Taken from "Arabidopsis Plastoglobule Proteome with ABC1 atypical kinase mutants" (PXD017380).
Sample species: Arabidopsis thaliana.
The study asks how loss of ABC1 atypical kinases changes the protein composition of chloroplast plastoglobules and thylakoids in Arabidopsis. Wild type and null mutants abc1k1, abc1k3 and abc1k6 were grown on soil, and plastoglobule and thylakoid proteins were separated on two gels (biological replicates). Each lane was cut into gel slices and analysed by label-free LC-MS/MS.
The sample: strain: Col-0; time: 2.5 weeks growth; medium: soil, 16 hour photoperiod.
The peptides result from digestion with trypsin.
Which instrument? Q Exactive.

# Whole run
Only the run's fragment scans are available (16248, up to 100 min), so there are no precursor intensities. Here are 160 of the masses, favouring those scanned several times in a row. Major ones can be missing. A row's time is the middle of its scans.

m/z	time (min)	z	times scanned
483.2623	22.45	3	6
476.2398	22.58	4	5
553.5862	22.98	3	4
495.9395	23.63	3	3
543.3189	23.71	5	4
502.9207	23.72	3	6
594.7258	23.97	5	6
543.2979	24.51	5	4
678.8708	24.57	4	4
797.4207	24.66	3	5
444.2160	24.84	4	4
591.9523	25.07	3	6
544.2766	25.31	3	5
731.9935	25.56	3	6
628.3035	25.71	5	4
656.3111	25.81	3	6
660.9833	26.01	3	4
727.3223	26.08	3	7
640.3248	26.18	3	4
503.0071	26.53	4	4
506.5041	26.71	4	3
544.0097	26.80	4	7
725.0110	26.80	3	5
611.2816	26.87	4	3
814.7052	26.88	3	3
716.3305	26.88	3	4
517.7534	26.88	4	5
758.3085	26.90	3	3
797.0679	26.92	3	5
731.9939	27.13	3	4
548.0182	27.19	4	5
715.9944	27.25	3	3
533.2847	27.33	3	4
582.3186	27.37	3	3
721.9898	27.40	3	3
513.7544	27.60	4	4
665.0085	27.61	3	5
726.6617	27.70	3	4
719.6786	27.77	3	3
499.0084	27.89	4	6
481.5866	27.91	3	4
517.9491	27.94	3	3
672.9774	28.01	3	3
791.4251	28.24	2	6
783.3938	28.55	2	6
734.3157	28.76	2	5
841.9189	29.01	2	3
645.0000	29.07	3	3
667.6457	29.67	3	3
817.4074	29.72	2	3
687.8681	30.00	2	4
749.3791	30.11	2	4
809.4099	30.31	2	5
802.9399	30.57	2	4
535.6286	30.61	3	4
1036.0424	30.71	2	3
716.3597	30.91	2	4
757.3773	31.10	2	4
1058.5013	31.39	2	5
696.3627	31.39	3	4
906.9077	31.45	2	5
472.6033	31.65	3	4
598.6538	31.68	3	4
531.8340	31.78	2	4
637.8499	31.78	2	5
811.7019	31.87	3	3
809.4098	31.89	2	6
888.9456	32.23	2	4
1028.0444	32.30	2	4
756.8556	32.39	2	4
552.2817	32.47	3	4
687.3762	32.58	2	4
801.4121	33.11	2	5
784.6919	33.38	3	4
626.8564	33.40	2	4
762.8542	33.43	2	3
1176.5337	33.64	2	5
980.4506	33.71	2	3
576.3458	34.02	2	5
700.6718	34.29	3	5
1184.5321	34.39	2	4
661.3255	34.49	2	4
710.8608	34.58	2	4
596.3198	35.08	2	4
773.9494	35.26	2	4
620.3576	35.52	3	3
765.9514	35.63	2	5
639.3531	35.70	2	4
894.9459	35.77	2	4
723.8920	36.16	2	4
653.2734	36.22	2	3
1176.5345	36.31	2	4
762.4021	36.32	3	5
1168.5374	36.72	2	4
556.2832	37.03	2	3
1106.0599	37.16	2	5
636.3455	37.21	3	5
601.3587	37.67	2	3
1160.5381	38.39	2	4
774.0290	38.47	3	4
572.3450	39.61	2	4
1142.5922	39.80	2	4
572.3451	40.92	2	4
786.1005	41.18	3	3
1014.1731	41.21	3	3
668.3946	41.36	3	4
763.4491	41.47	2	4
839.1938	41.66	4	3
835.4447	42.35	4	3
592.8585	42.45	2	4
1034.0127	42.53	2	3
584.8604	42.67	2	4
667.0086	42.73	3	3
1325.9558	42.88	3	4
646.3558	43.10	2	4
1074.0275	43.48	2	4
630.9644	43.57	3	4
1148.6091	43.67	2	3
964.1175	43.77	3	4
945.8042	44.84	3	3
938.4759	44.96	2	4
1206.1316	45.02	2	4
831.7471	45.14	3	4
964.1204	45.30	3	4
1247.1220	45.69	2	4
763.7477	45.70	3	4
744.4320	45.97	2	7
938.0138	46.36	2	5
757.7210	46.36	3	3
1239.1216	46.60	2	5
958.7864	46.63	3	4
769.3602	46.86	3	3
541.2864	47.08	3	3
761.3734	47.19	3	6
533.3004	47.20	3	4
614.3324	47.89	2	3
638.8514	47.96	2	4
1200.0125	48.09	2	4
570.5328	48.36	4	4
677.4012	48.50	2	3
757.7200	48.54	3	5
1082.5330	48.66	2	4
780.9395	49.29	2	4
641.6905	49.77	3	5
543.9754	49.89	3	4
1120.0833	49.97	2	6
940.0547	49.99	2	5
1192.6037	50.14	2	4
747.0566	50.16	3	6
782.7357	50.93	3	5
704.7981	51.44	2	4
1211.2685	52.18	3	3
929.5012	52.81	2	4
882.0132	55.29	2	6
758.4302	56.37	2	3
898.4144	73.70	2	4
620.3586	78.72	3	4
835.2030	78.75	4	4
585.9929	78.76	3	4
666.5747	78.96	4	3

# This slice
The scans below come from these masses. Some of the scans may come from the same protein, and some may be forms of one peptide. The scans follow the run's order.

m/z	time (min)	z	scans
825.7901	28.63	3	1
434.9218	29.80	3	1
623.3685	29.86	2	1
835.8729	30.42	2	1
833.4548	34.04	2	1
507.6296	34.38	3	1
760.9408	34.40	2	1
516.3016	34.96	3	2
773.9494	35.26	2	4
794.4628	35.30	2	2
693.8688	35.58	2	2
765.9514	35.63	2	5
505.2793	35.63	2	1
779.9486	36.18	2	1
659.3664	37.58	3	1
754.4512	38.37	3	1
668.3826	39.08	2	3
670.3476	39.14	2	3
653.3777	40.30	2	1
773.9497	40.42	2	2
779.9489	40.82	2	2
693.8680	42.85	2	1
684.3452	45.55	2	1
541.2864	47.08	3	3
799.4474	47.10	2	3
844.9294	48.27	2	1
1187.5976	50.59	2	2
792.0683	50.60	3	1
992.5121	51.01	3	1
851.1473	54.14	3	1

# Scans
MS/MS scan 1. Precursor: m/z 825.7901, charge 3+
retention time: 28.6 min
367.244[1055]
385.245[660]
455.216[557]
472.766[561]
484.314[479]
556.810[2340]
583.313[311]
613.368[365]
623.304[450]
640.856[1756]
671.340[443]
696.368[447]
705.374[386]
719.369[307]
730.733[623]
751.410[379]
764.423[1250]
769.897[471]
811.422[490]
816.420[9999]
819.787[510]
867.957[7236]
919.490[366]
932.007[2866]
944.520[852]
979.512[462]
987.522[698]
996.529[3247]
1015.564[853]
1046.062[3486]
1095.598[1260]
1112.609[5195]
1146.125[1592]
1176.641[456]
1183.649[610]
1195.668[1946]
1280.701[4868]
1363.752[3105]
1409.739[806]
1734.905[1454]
What it could be:
1. ALTVVEKPVEEPAPAKPASASLDR | 0.99
Fragment annotation: b4+ (385.245), PVEE internal (455.216), y9++ (472.766), b5+ (484.314), y11++ (556.810), PVEEPA internal (623.304), y13++ (640.856), y14-H2O++ (696.368), y14++ (705.374), y7+ (719.369), y21+++ (730.733), y15++ (769.897), y8+ (816.420), p-H2O+++ (819.787), y17++ (867.957), y18++ (932.007), y9+ (944.520), y19-H2O++ (987.522), y19++ (996.529), y10+ (1015.564), y20++ (1046.062), y21++ (1095.598), y11+ (1112.609), y22++ (1146.125), y12+ (1183.649), b11+ (1195.668), y13+ (1280.701), b13+ (1363.752), y14+ (1409.739), y17+ (1734.905)

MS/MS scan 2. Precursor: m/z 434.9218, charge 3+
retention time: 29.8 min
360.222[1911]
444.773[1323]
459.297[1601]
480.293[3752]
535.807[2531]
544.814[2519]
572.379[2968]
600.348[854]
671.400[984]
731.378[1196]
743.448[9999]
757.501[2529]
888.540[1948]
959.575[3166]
What it could be:
1. ITEAMK[+57.0215]LVAAAK | 0.75
2. something else | 0.25
Fragment annotation: y4+ (360.222), y8++ (444.773), y5+ (459.297), y9++ (480.293), y10-H2O++ (535.807), y10++ (544.814), y6+ (572.379), b6+ (731.378), y7+ (757.501), y8+ (888.540), y9+ (959.575)

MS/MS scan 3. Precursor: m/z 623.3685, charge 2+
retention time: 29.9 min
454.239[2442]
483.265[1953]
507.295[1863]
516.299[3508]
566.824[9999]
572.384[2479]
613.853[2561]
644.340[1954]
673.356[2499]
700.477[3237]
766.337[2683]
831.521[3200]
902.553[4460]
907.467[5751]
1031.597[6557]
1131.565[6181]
What it could be:
1. ITEAMKLVAAAK | 0.99
Fragment annotation: y10-H2O++ (507.295), y10++ (516.299), y11++ (566.824), y6+ (572.384), y7+ (700.477), y8+ (831.521), y9+ (902.553), y10+ (1031.597)

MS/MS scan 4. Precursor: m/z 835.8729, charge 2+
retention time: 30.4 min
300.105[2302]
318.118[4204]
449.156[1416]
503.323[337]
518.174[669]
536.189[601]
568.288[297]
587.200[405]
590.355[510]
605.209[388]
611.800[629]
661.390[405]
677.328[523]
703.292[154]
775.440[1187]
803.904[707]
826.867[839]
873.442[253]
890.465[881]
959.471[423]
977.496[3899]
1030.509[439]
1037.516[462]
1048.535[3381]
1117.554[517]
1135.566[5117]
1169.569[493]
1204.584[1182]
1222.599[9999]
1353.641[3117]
What it could be:
1. [+27.9949]-MSAMSSASDNASDLKK | 0.85
2. something else | 0.15
Fragment annotation: b3-H2O+ (300.105), b3+ (318.118), b4+ (449.156), y4+ (503.323), b5-H2O+ (518.174), b5+ (536.189), y11++ (568.288), y5+ (590.355), b6-H2O+ (605.209), y12++ (611.800), y6+ (661.390), y13++ (677.328), y7+ (775.440), p-H2O++ (826.867), y8-NH3+ (873.442), y8+ (890.465), y9+ (977.496), y10+ (1048.535), y11-H2O+ (1117.554), y11+ (1135.566), y12-H2O+ (1204.584), y12+ (1222.599), y13+ (1353.641)

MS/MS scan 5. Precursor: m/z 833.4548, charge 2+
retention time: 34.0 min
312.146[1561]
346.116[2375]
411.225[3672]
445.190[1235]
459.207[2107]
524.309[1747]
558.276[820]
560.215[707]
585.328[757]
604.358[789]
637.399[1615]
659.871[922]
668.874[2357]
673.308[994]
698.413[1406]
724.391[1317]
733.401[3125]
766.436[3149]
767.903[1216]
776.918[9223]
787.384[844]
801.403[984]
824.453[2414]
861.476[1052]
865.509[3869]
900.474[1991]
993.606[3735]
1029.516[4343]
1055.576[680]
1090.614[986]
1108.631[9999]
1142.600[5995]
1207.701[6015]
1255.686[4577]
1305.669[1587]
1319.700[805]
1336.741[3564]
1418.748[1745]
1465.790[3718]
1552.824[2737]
What it could be:
1. ISEEVDKVELLYTK | 0.99
Fragment annotation: y3+ (411.225), b4+ (459.207), y4+ (524.309), b5+ (558.276), y10++ (604.358), y5+ (637.399), y11-H2O++ (659.871), y11++ (668.874), b6+ (673.308), y12-H2O++ (724.391), y12++ (733.401), y6+ (766.436), y13-H2O++ (767.903), y13++ (776.918), b7+ (801.403), p-H2O++ (824.453), y7+ (865.509), b8+ (900.474), y8+ (993.606), b9+ (1029.516), y9-H2O+ (1090.614), y9+ (1108.631), b10+ (1142.600), y10+ (1207.701), b11+ (1255.686), y11-NH3+ (1319.700), y11+ (1336.741), b12+ (1418.748), y12+ (1465.790), y13+ (1552.824)

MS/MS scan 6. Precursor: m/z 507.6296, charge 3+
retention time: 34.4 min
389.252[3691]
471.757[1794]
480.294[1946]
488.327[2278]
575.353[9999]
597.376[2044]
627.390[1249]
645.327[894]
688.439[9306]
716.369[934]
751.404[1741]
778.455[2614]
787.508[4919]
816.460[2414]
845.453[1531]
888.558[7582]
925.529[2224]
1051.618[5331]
What it could be:
1. GLGLEYTVISVGK[+57.0215]K | 0.65
2. GLGLEYTVISVGKK[+57.0215] | 0.05
3. something else | 0.30
Same sequence; the site is what is uncertain.
Fragment annotation (best match): y3+ (389.252), y4+ (488.327), y5+ (575.353), y6+ (688.439), b7-H2O+ (716.369), y7+ (787.508), y8+ (888.558), y9+ (1051.618)

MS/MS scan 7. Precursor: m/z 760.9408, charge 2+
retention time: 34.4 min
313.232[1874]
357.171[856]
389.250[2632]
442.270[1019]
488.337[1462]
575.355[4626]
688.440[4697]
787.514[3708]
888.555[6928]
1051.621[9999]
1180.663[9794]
What it could be:
1. GLGLEYTVISVGK[+57.0215]K | 0.65
2. GLGLEYTVISVGKK[+57.0215] | 0.05
3. something else | 0.30
Same sequence; the site is what is uncertain.
Fragment annotation (best match): y3+ (389.250), y5+ (575.355), y6+ (688.440), y7+ (787.514), y8+ (888.555), y9+ (1051.621), y10+ (1180.663)

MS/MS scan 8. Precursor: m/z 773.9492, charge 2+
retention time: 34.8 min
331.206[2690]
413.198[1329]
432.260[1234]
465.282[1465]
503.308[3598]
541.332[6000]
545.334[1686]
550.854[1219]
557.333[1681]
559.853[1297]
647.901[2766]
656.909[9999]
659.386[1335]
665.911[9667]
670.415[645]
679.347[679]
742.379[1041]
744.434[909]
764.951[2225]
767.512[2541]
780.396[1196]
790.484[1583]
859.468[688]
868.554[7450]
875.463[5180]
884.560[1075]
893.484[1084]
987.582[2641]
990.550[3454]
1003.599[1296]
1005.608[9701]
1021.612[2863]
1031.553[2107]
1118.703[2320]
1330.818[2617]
What it could be:
1. SEP[+15.9949]VIHTLLPLSPK | 0.70
2. something else | 0.30
Fragment annotation: y3+ (331.206), IHTL internal (465.282), y9++ (503.308), y5+ (541.332), y10-H2O++ (550.854), y10++ (559.853), y12-H2O++ (656.909), y12++ (665.911), b6+ (679.347), p-H2O++ (764.951), y7+ (767.512), b7+ (780.396), y8+ (868.554), b8-H2O+ (875.463), b8+ (893.484), y9+ (1005.608), y10+ (1118.703), y12+ (1330.818)

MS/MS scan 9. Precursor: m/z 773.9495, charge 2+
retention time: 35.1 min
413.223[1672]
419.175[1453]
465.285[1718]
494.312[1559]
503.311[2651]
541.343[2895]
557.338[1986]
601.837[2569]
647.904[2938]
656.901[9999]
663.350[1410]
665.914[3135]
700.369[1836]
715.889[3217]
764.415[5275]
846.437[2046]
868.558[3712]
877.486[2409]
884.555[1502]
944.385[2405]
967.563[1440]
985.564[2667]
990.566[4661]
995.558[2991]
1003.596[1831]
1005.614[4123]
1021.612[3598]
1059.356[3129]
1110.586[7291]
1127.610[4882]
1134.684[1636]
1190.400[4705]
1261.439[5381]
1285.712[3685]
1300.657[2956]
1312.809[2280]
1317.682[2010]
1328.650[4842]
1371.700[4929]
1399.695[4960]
What it could be: unidentified

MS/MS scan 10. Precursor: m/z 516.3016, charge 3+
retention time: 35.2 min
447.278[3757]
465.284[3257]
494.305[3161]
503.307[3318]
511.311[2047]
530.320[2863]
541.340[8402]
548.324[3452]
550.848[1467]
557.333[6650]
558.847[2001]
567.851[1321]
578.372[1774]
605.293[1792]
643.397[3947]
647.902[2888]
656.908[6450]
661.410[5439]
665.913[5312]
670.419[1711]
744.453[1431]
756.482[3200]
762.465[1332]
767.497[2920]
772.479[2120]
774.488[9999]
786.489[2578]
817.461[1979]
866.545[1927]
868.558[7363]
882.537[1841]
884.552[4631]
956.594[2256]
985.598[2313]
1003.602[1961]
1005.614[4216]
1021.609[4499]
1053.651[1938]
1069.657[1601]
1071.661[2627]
What it could be:
1. SEPVIHTLLP[+15.9949]LSPK | 0.20
2. SEPVIHTLLPLSP[+15.9949]K | 0.20
3. something else | 0.60
Same sequence; the site is what is uncertain.
Fragment annotation (best match): PVIH internal (447.278), IHTL internal (465.284), y9++ (511.311), PVIHT internal (548.324), y5+ (557.333), y10-H2O++ (558.847), y10++ (567.851), y12-H2O++ (656.908), PVIHTL internal (661.410), y12++ (665.913), y6+ (670.419), y8-H2O+ (866.545), y8+ (884.552), y9-H2O+ (1003.602), y9+ (1021.609)

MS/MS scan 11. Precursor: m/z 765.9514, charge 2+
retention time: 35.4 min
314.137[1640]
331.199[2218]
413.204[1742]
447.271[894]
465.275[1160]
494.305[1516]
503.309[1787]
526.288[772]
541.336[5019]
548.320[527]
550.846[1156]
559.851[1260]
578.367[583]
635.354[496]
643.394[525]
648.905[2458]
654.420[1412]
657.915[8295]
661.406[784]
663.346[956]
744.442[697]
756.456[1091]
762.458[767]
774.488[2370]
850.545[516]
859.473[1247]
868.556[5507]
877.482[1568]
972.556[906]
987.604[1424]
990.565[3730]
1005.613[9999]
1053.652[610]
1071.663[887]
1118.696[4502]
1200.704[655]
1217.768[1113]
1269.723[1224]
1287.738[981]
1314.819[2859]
What it could be:
1. SEPVIHTLLPLSPK | 0.99
Fragment annotation: b3+ (314.137), y3+ (331.199), b4+ (413.204), PVIH internal (447.271), y9-H2O++ (494.305), y9++ (503.309), b5+ (526.288), y5+ (541.336), PVIHT internal (548.320), y10-H2O++ (550.846), y10++ (559.851), a6+ (635.354), y12-H2O++ (648.905), y6+ (654.420), y12++ (657.915), PVIHTL internal (661.406), b6+ (663.346), y8-H2O+ (850.545), b8-H2O+ (859.473), y8+ (868.556), b8+ (877.482), b9-H2O+ (972.556), y9-H2O+ (987.604), b9+ (990.565), y9+ (1005.613), y10+ (1118.696), b11+ (1200.704), y11+ (1217.768), b12-H2O+ (1269.723), b12+ (1287.738), y12+ (1314.819)

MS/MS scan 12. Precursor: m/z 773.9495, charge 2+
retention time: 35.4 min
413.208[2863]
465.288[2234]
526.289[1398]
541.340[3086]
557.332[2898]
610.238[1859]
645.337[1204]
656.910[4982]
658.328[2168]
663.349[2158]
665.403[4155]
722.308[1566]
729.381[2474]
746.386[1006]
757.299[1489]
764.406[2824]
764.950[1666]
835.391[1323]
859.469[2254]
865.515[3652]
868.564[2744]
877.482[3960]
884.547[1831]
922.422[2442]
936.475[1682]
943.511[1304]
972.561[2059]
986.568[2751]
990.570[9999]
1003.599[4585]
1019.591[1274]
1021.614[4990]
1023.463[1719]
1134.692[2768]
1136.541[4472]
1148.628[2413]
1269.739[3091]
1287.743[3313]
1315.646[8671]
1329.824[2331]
Against scan 11, the neutral mass is about 16.00 Da heavier. Shared peaks include that scan's b4+, b5+, b6+, b8+, b9+ and b12+. Shifted by that mass: that scan's y5+ to 557.332, y8+ to 884.547, y9+ to 1021.614, y10+ to 1134.692.
What it could be:
1. SEPVIHTLLPLSP[+15.9949]K | 0.75
2. something else | 0.25
Fragment annotation: b4+ (413.208), b5+ (526.289), y5+ (557.332), b6-H2O+ (645.337), y12-H2O++ (656.910), b6+ (663.349), b7-H2O+ (746.386), b7+ (764.406), p-H2O++ (764.950), b8-H2O+ (859.469), b8+ (877.482), y8+ (884.547), b9-H2O+ (972.561), b9+ (990.570), y9-H2O+ (1003.599), y9+ (1021.614), y10+ (1134.692), b12-H2O+ (1269.739), b12+ (1287.743)

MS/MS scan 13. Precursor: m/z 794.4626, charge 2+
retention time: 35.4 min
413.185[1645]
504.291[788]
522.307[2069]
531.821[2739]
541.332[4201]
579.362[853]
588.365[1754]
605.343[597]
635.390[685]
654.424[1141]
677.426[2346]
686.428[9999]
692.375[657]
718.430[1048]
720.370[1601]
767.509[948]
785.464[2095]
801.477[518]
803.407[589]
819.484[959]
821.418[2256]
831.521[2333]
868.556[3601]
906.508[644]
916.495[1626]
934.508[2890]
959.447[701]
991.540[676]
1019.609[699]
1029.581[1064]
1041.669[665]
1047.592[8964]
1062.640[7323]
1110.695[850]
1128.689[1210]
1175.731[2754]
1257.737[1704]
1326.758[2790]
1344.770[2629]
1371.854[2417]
Compared with scan 11, this peptide measures about 57.02 Da heavier. Recurring here: scan 11's y5+, y6+ and y8+. Shifted by that mass: scan 11's b6+ to 720.370, b8+ to 934.508, b9+ to 1047.592, b11+ to 1257.737, b12+ to 1344.770.
What it could be:
1. SEPVIH[+57.0215]TLLPLSPK | 0.90
Fragment annotation: IH[+57.0215]TL internal (522.307), y9++ (531.821), y5+ (541.332), y10-H2O++ (579.362), y10++ (588.365), PVIH[+57.0215]T internal (605.343), y6+ (654.424), y12-H2O++ (677.426), y12++ (686.428), a6+ (692.375), PVIH[+57.0215]TL internal (718.430), b6+ (720.370), y7+ (767.509), p-H2O++ (785.464), b7-H2O+ (803.407), b7+ (821.418), y8+ (868.556), a8+ (906.508), b8-H2O+ (916.495), b8+ (934.508), b9-H2O+ (1029.581), b9+ (1047.592), y9+ (1062.640), y10+ (1175.731), b11+ (1257.737), b12-H2O+ (1326.758), b12+ (1344.770), y12+ (1371.854)

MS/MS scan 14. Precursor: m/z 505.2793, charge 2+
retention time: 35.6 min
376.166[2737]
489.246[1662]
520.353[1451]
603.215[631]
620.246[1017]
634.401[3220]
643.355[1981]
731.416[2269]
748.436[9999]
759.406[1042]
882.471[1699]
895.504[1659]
What it could be:
1. GGFNNFIIK | 0.99
Fragment annotation: b4+ (376.166), NNFI internal (489.246), y4+ (520.353), b6-NH3+ (620.246), y5+ (634.401), y6-NH3+ (731.416), y6+ (748.436), y7+ (895.504)

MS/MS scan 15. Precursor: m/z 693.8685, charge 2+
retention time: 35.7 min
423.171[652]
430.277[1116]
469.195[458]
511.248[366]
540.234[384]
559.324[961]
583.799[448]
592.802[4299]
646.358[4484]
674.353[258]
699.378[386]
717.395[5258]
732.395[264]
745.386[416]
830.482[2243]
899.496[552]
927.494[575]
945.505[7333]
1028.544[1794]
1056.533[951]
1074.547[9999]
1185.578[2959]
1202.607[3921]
What it could be:
1. ALQES[+27.9949]LASELAAR | 0.90
Fragment annotation: y4+ (430.277), b5-NH3+ (540.234), y5+ (559.324), y11-H2O++ (592.802), y6+ (646.358), y7-H2O+ (699.378), y7+ (717.395), y8+ (830.482), y9-H2O+ (927.494), y9+ (945.505), y10-H2O+ (1056.533), y10+ (1074.547), y11-NH3+ (1185.578), y11+ (1202.607)

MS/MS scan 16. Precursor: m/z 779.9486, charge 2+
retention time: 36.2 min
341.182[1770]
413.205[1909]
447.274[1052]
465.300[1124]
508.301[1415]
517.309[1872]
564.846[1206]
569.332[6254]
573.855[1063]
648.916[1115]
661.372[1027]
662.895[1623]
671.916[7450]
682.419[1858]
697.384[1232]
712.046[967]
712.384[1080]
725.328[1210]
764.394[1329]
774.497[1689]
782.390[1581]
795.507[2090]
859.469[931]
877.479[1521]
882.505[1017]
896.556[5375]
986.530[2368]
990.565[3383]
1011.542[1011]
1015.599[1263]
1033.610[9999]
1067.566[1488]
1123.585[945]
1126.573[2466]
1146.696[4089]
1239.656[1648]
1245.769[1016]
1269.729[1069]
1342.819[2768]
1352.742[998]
Relative to scan 11, this peptide measures about 27.99 Da heavier. The peaks in common include scan 11's b4+, b8+ and b9+. Moved by the same mass, divided by the ion's charge: scan 11's y5+ to 569.332, y6+ to 682.419, y8+ to 896.556, y9+ to 1033.610, y9++ to 517.309.
What it could be:
1. SEPVIHTLLPLS[+27.9949]PK | 0.70
2. something else | 0.30
Fragment annotation: y3-H2O+ (341.182), b4+ (413.205), PVIH internal (447.274), y9-H2O++ (508.301), y9++ (517.309), y10-H2O++ (564.846), y5+ (569.332), y10++ (573.855), y12-H2O++ (662.895), y12++ (671.916), y6+ (682.419), b7+ (764.394), y7+ (795.507), b8-H2O+ (859.469), b8+ (877.479), y8+ (896.556), b9+ (990.565), y9-H2O+ (1015.599), y9+ (1033.610), y10+ (1146.696), y11+ (1245.769), y12+ (1342.819)

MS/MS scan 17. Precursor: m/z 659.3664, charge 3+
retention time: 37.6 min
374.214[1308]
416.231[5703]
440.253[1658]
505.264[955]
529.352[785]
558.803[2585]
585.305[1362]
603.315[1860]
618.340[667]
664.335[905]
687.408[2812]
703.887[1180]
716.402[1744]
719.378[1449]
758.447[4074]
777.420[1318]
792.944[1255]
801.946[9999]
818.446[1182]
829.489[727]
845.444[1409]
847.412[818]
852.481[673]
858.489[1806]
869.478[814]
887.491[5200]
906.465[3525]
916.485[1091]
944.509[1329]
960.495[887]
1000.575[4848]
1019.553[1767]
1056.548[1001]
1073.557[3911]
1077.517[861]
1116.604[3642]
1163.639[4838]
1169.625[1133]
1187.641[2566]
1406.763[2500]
What it could be:
1. PYIPVDKYLEAGTLPTAK | 0.90
Fragment annotation: b3+ (374.214), PVDK internal (440.253), PVDKY internal (603.315), y7+ (687.408), y13++ (703.887), PVDKYL internal (716.402), y8+ (758.447), y15-H2O++ (792.944), y15++ (801.946), y16++ (858.489), y9-H2O+ (869.478), y9+ (887.491), y10+ (1000.575), y11+ (1163.639), y13+ (1406.763)

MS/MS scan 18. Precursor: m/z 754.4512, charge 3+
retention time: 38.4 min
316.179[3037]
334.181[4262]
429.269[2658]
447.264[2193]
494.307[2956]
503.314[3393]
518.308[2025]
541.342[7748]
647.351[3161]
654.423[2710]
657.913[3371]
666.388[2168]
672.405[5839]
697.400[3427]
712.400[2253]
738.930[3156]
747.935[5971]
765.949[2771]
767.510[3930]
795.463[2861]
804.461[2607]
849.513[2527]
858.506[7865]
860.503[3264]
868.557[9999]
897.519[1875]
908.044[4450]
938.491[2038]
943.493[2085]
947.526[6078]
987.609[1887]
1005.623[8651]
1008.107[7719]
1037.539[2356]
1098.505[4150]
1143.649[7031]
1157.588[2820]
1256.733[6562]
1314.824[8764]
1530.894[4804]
Relative to scan 13, this peptide measures about 673.42 Da heavier. Shared peaks include scan 13's y5+, y6+, y7+ and y8+.
What it could be:
1. FVSLVK[+57.0215]SEPVIHTLLPLSPK | 0.90
Fragment annotation: b3+ (334.181), b4+ (447.264), y9-H2O++ (494.307), y9++ (503.314), y5+ (541.342), y6+ (654.423), y12++ (657.913), y18+++ (672.405), b12++ (697.400), b13-H2O++ (738.930), b13++ (747.935), y14++ (765.949), y7+ (767.510), b14-H2O++ (795.463), b14++ (804.461), y15-H2O++ (849.513), y15++ (858.506), y8+ (868.557), y16++ (908.044), b8+ (947.526), y9-H2O+ (987.609), y9+ (1005.623), y18++ (1008.107), b10+ (1143.649), b11+ (1256.733), y12+ (1314.824), y14+ (1530.894)

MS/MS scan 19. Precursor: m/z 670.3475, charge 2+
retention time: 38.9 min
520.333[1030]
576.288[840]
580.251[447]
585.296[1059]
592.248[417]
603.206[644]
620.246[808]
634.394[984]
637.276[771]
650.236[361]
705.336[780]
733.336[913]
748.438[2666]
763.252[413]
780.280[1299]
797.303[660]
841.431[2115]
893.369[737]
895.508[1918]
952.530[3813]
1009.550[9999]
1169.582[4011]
Compared with scan 14, this peptide measures about 330.14 Da heavier. The peaks in common include scan 14's y5+, y6+ and y7+.
What it could be:
1. GLC[+57.0215]GGFNNFIIK | 0.99
Fragment annotation: y10++ (585.296), y5+ (634.394), y6+ (748.438), y7+ (895.508), y8+ (952.530), y9+ (1009.550), y10+ (1169.582)

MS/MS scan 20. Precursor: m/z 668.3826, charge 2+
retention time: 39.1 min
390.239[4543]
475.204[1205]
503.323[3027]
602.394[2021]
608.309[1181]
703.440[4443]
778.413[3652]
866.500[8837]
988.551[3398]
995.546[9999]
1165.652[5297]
What it could be:
1. GLGLEYTVISVGK | 0.99
Fragment annotation: y4+ (390.239), y5+ (503.323), y6+ (602.394), y7+ (703.440), y8+ (866.500), y9+ (995.546), y11+ (1165.652)

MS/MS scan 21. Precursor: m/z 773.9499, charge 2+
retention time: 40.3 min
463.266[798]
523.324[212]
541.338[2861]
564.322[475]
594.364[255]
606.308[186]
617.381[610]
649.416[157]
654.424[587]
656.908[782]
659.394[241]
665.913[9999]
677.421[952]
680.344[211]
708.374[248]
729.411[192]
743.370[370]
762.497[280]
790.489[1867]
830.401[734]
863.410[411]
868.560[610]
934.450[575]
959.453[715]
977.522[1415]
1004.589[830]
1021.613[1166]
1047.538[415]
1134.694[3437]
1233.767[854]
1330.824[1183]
Compared with scan 11, this peptide measures about 16.00 Da heavier. Recurring here: that scan's y5+, y6+ and y8+. Moved by the same mass, divided by the ion's charge: scan 11's y9+ to 1021.613, y10+ to 1134.694, y11+ to 1233.767, y12+ to 1330.824, y12++ to 665.913.
What it could be:
1. SEPVIH[+15.9949]TLLPLSPK | 0.90
Fragment annotation: y5-H2O+ (523.324), y5+ (541.338), PVIH[+15.9949]T internal (564.322), y11++ (617.381), y6+ (654.424), y12-H2O++ (656.908), y12++ (665.913), y8+ (868.560), y9-NH3+ (1004.589), y9+ (1021.613), y10+ (1134.694), y11+ (1233.767), y12+ (1330.824)

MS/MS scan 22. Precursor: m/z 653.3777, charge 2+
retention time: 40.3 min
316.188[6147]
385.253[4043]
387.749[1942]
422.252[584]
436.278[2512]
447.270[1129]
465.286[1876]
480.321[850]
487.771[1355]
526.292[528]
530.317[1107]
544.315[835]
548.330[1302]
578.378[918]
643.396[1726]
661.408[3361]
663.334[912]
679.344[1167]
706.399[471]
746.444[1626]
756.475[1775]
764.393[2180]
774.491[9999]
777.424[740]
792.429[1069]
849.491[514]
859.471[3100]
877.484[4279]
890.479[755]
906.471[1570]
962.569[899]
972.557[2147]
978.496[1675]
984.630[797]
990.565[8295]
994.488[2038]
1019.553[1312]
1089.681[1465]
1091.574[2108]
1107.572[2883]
Against scan 11, this peptide measures about 225.15 Da lighter. Shared peaks include that scan's b5+, b6+, b8+ and b9+. Moved by the same mass, divided by the ion's charge: that scan's y5+ to 316.188 (y3+ here), y8+ to 643.396 (y6+ here), y10++ to 447.270 (y8++ here), y12+ to 1089.681 (y10+ here).
What it could be:
1. SEPVIHTLLPLS | 0.99
Fragment annotation: y3+ (316.188), y8++ (447.270), IHTL internal (465.286), b5+ (526.292), b10++ (544.315), y6+ (643.396), PVIHTL internal (661.408), b6+ (663.334), b7+ (764.393), a8+ (849.491), b8-H2O+ (859.471), b8+ (877.484), a9+ (962.569), b9-H2O+ (972.557), b9+ (990.565), y10+ (1089.681)

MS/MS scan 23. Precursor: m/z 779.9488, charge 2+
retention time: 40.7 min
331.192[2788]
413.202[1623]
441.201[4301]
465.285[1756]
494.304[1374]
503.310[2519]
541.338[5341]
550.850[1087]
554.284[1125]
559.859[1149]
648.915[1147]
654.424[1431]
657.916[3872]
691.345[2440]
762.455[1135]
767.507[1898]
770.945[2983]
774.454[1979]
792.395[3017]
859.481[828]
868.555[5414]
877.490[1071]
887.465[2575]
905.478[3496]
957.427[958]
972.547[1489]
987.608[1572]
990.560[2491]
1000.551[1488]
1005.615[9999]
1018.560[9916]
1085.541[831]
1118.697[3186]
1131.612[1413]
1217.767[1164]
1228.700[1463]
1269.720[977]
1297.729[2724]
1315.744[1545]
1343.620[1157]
Against scan 11, this peptide measures about 27.99 Da heavier. The peaks in common include that scan's y6+, y8+, y9+, y9++, y10+, y10++, y11+ and y12++. Shifted by that mass: scan 11's b4+ to 441.201, b5+ to 554.284, b6+ to 691.345, b8+ to 905.478, b9+ to 1018.560.
What it could be:
1. [+27.9949]-SEPVIHTLLPLSPK | 0.60
2. S[+27.9949]EPVIHTLLPLSPK | 0.30
Same sequence; the site is what is uncertain.
Fragment annotation (best match): a4+ (413.202), b4+ (441.201), IHTL internal (465.285), y9-H2O++ (494.304), y9++ (503.310), y5+ (541.338), y10-H2O++ (550.850), b5+ (554.284), y10++ (559.859), y12-H2O++ (648.915), y6+ (654.424), y12++ (657.916), b6+ (691.345), y7+ (767.507), p-H2O++ (770.945), b7+ (792.395), y8+ (868.555), b8-H2O+ (887.465), b8+ (905.478), y9-H2O+ (987.608), b9-H2O+ (1000.551), y9+ (1005.615), b9+ (1018.560), y10+ (1118.697), y11+ (1217.767), b11+ (1228.700), b12-H2O+ (1297.729), b12+ (1315.744)

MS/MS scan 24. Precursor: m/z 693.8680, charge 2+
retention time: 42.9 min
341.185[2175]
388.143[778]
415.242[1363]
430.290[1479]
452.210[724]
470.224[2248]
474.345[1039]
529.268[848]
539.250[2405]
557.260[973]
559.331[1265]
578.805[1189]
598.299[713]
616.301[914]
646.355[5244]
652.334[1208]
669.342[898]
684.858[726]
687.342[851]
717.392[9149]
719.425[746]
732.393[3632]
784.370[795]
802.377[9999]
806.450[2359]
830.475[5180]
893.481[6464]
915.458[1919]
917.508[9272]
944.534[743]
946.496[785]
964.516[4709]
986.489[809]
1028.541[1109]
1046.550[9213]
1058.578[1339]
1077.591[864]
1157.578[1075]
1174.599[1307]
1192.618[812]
The same precursor as scan 15, but 7 min later. A modification may sit on another residue here, which would move the fragments between the two sites. Shared peaks include that scan's y6+, y7+ and y8+.
What it could be:
1. [+27.9949]-ALQESLASELAAR | 0.80
2. something else | 0.20
Fragment annotation: b3+ (341.185), b4-H2O+ (452.210), b4+ (470.224), b5-H2O+ (539.250), b5+ (557.260), y11-H2O++ (578.805), y6+ (646.355), b6-H2O+ (652.334), p-H2O++ (684.858), y7+ (717.392), y8+ (830.475), y9+ (917.508), y10-H2O+ (1028.541), y10+ (1046.550), y11-NH3+ (1157.578), y11+ (1174.599)

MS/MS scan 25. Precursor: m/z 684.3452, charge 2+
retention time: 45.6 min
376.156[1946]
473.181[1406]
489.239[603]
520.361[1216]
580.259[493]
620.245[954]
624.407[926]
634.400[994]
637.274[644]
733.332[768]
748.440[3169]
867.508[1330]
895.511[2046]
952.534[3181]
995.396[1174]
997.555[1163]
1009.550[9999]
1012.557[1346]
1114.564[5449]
Relative to scan 19, the neutral mass is about 28.00 Da heavier. Recurring here: that scan's y5+, y6+, y7+, y8+ and y9+.
What it could be:
1. [+27.9949]-GLC[+57.0215]GGFNNFIIK | 0.90
Fragment annotation: b5+ (473.181), y4+ (520.361), b6+ (620.245), y5+ (634.400), y6+ (748.440), y7+ (895.511), y8+ (952.534), b9+ (995.396), y9+ (1009.550)

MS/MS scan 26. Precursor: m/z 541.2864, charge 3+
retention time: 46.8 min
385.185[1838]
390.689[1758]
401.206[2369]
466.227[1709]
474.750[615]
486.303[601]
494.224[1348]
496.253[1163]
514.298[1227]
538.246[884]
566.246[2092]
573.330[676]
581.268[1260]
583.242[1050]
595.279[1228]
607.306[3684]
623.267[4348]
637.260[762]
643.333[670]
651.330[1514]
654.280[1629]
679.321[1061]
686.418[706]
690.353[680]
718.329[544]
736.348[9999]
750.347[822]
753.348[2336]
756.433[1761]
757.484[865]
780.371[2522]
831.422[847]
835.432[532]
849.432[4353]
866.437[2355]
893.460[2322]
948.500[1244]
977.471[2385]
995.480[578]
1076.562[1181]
What it could be: no confident match

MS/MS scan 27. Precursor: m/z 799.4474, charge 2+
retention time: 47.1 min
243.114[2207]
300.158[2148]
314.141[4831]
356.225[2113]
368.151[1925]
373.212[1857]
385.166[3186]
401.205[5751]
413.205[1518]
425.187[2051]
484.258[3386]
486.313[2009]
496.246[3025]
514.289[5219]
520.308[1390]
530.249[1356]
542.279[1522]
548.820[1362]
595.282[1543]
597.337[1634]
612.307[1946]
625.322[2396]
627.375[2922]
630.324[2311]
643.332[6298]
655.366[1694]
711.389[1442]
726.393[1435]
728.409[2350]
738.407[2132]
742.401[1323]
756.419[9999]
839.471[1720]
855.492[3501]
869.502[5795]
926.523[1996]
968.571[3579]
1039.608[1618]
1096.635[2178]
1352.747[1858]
What it could be:
1. ITGEILEIVAGANAQV | 0.99
Fragment annotation: y3-NH3+ (300.158), a4+ (373.212), b4+ (401.205), b5+ (514.289), b6+ (627.375), y7+ (630.324), b7-H2O+ (738.407), b7+ (756.419), b8+ (869.502), b9+ (968.571), b10+ (1039.608), b11+ (1096.635), b14+ (1352.747)

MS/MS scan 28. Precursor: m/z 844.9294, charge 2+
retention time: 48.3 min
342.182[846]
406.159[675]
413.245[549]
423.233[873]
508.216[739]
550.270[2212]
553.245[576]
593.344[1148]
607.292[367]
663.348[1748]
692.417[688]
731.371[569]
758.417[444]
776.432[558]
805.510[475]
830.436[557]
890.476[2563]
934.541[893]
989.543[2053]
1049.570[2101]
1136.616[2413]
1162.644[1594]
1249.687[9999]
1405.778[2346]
What it could be:
1. FSGNFFVNLLGQW[+31.9898]K | 0.40
2. something else | 0.60
Fragment annotation: b5+ (553.245), y5+ (663.348), y6+ (776.432), y7+ (890.476), y8+ (989.543), y9+ (1136.616)

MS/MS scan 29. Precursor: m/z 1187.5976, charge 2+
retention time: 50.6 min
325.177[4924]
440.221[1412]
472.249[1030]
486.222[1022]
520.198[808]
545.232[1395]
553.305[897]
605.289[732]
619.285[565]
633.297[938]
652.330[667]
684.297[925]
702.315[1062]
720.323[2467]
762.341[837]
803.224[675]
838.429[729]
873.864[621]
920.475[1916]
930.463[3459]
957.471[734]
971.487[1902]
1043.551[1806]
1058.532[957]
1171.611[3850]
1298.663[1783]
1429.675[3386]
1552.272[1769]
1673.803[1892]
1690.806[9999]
What it could be:
1. TPTADFSPILQFEQDPVQILD | 0.90
Fragment annotation: b5+ (486.222), b6+ (633.297), b7-H2O+ (702.315), b7+ (720.323), b9+ (930.463), b10+ (1043.551), b11+ (1171.611), b15-NH3+ (1673.803), b15+ (1690.806)

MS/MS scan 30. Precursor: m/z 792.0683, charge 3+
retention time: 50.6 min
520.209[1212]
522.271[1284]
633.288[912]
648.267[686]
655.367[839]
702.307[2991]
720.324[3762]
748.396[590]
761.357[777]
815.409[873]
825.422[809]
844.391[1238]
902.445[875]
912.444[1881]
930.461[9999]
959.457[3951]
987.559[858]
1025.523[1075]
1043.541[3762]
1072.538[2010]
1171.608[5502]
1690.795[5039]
Same neutral mass as scan 29, at another charge and at about the same time. Shared peaks include scan 29's b6+, b7+, b9+, b10+, b11+ and b15+.
What it could be:
1. TPTADFSPILQFEQDPVQILD | 0.90
Fragment annotation: FEQD internal (520.209), b6+ (633.288), b7-H2O+ (702.307), b7+ (720.324), b9-H2O+ (912.444), b9+ (930.461), b10-H2O+ (1025.523), b10+ (1043.541), b11+ (1171.608), b15+ (1690.795)

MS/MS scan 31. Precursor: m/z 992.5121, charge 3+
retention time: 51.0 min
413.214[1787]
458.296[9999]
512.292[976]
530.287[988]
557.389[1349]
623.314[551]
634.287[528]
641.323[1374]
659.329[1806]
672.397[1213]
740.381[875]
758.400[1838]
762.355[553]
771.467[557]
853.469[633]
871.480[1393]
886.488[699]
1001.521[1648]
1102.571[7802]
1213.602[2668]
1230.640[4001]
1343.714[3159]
What it could be:
1. SETLVEVLYNINEQLQTDDVDVPLTK | 0.90
Fragment annotation: y4+ (458.296), b5+ (530.287), b6-H2O+ (641.323), b6+ (659.329), y6+ (672.397), b7-H2O+ (740.381), b7+ (758.400), y7+ (771.467), b8-H2O+ (853.469), b8+ (871.480), y8+ (886.488), y9+ (1001.521), y10+ (1102.571), y11-NH3+ (1213.602), y11+ (1230.640), y12+ (1343.714)

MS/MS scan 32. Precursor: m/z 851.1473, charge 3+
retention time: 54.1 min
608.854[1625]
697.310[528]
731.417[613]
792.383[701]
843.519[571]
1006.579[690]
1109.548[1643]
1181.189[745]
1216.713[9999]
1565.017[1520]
What it could be:
1. EQDPVQILDALLPLYLNSQILR | 0.60
2. something else | 0.40
Fragment annotation: y10++ (608.854), b6+ (697.310), b7-H2O+ (792.383), y7+ (843.519), y8+ (1006.579), b10+ (1109.548), y10+ (1216.713)

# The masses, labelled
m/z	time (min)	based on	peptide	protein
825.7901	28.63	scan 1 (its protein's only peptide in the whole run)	ALTVVEKPVEEPAPAKPASASLDR	At3g61260 (rests on one peptide)
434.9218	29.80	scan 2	ITEAMK[+57.0215]LVAAAK (uncertain)	ATPC1, if the peptide is right
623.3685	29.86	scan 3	ITEAMKLVAAAK	ATPC1
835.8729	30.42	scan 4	[+27.9949]-MSAMSSASDNASDLKK	ATPC1
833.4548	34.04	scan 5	ISEEVDKVELLYTK	ATPC1
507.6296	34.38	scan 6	GLGLEYTVISVGK[+57.0215]K (uncertain)	ATPC1, if the peptide is right
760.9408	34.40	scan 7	GLGLEYTVISVGK[+57.0215]K (uncertain)	ATPC1, if the peptide is right
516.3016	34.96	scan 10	SEPVIHTLLP[+15.9949]LSPK (only a guess)	ATPC1, if the peptide is right
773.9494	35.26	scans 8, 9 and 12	SEPVIHTLLPLSP[+15.9949]K (uncertain)	ATPC1, if the peptide is right
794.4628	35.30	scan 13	SEPVIH[+57.0215]TLLPLSPK	ATPC1
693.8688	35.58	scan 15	ALQES[+27.9949]LASELAAR	ATPC1
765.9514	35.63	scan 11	SEPVIHTLLPLSPK	ATPC1
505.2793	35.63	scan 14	GGFNNFIIK	ATPC1
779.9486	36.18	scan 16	SEPVIHTLLPLS[+27.9949]PK (uncertain)	ATPC1, if the peptide is right
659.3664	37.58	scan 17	PYIPVDKYLEAGTLPTAK	ATPC1
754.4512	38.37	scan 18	FVSLVK[+57.0215]SEPVIHTLLPLSPK	ATPC1
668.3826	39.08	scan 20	GLGLEYTVISVGK	ATPC1
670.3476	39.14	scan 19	GLC[+57.0215]GGFNNFIIK	ATPC1
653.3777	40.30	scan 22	SEPVIHTLLPLS	ATPC1
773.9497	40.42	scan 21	SEPVIH[+15.9949]TLLPLSPK	ATPC1
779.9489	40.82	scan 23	[+27.9949]-SEPVIHTLLPLSPK (site uncertain)	ATPC1
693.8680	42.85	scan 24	[+27.9949]-ALQESLASELAAR (uncertain)	ATPC1, if the peptide is right
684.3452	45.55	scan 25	[+27.9949]-GLC[+57.0215]GGFNNFIIK	ATPC1
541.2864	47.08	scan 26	unassigned	-
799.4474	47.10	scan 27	ITGEILEIVAGANAQV	ATPC1
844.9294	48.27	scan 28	FSGNFFVNLLGQW[+31.9898]K (only a guess)	Translocon Sec61/SecY plug domain-containing protein (A0A654EF34), if the peptide is right
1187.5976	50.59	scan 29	TPTADFSPILQFEQDPVQILD	ATPC1
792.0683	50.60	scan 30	TPTADFSPILQFEQDPVQILD	ATPC1
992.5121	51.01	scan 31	SETLVEVLYNINEQLQTDDVDVPLTK	ATPC1
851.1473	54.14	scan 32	EQDPVQILDALLPLYLNSQILR (uncertain)	ATPC1, if the peptide is right

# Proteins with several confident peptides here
- Scans 3, 4, 5, 11, 13, 14, 15, 17, 18, 19, 20, 21, 22, 23, 25, 27, 29, 30 and 31: 14 peptides of ATP synthase gamma chain 1, chloroplastic (ATPC1, Q01908). These scans cover residues 69-80, 95-120, 137-148, 159-171, 181-198, 212-245, 282-302, 316-344 and 358-373 of its 373 residues. Scans 2, 6, 7, 8, 10, 12, 16, 24 and 32 may belong here too.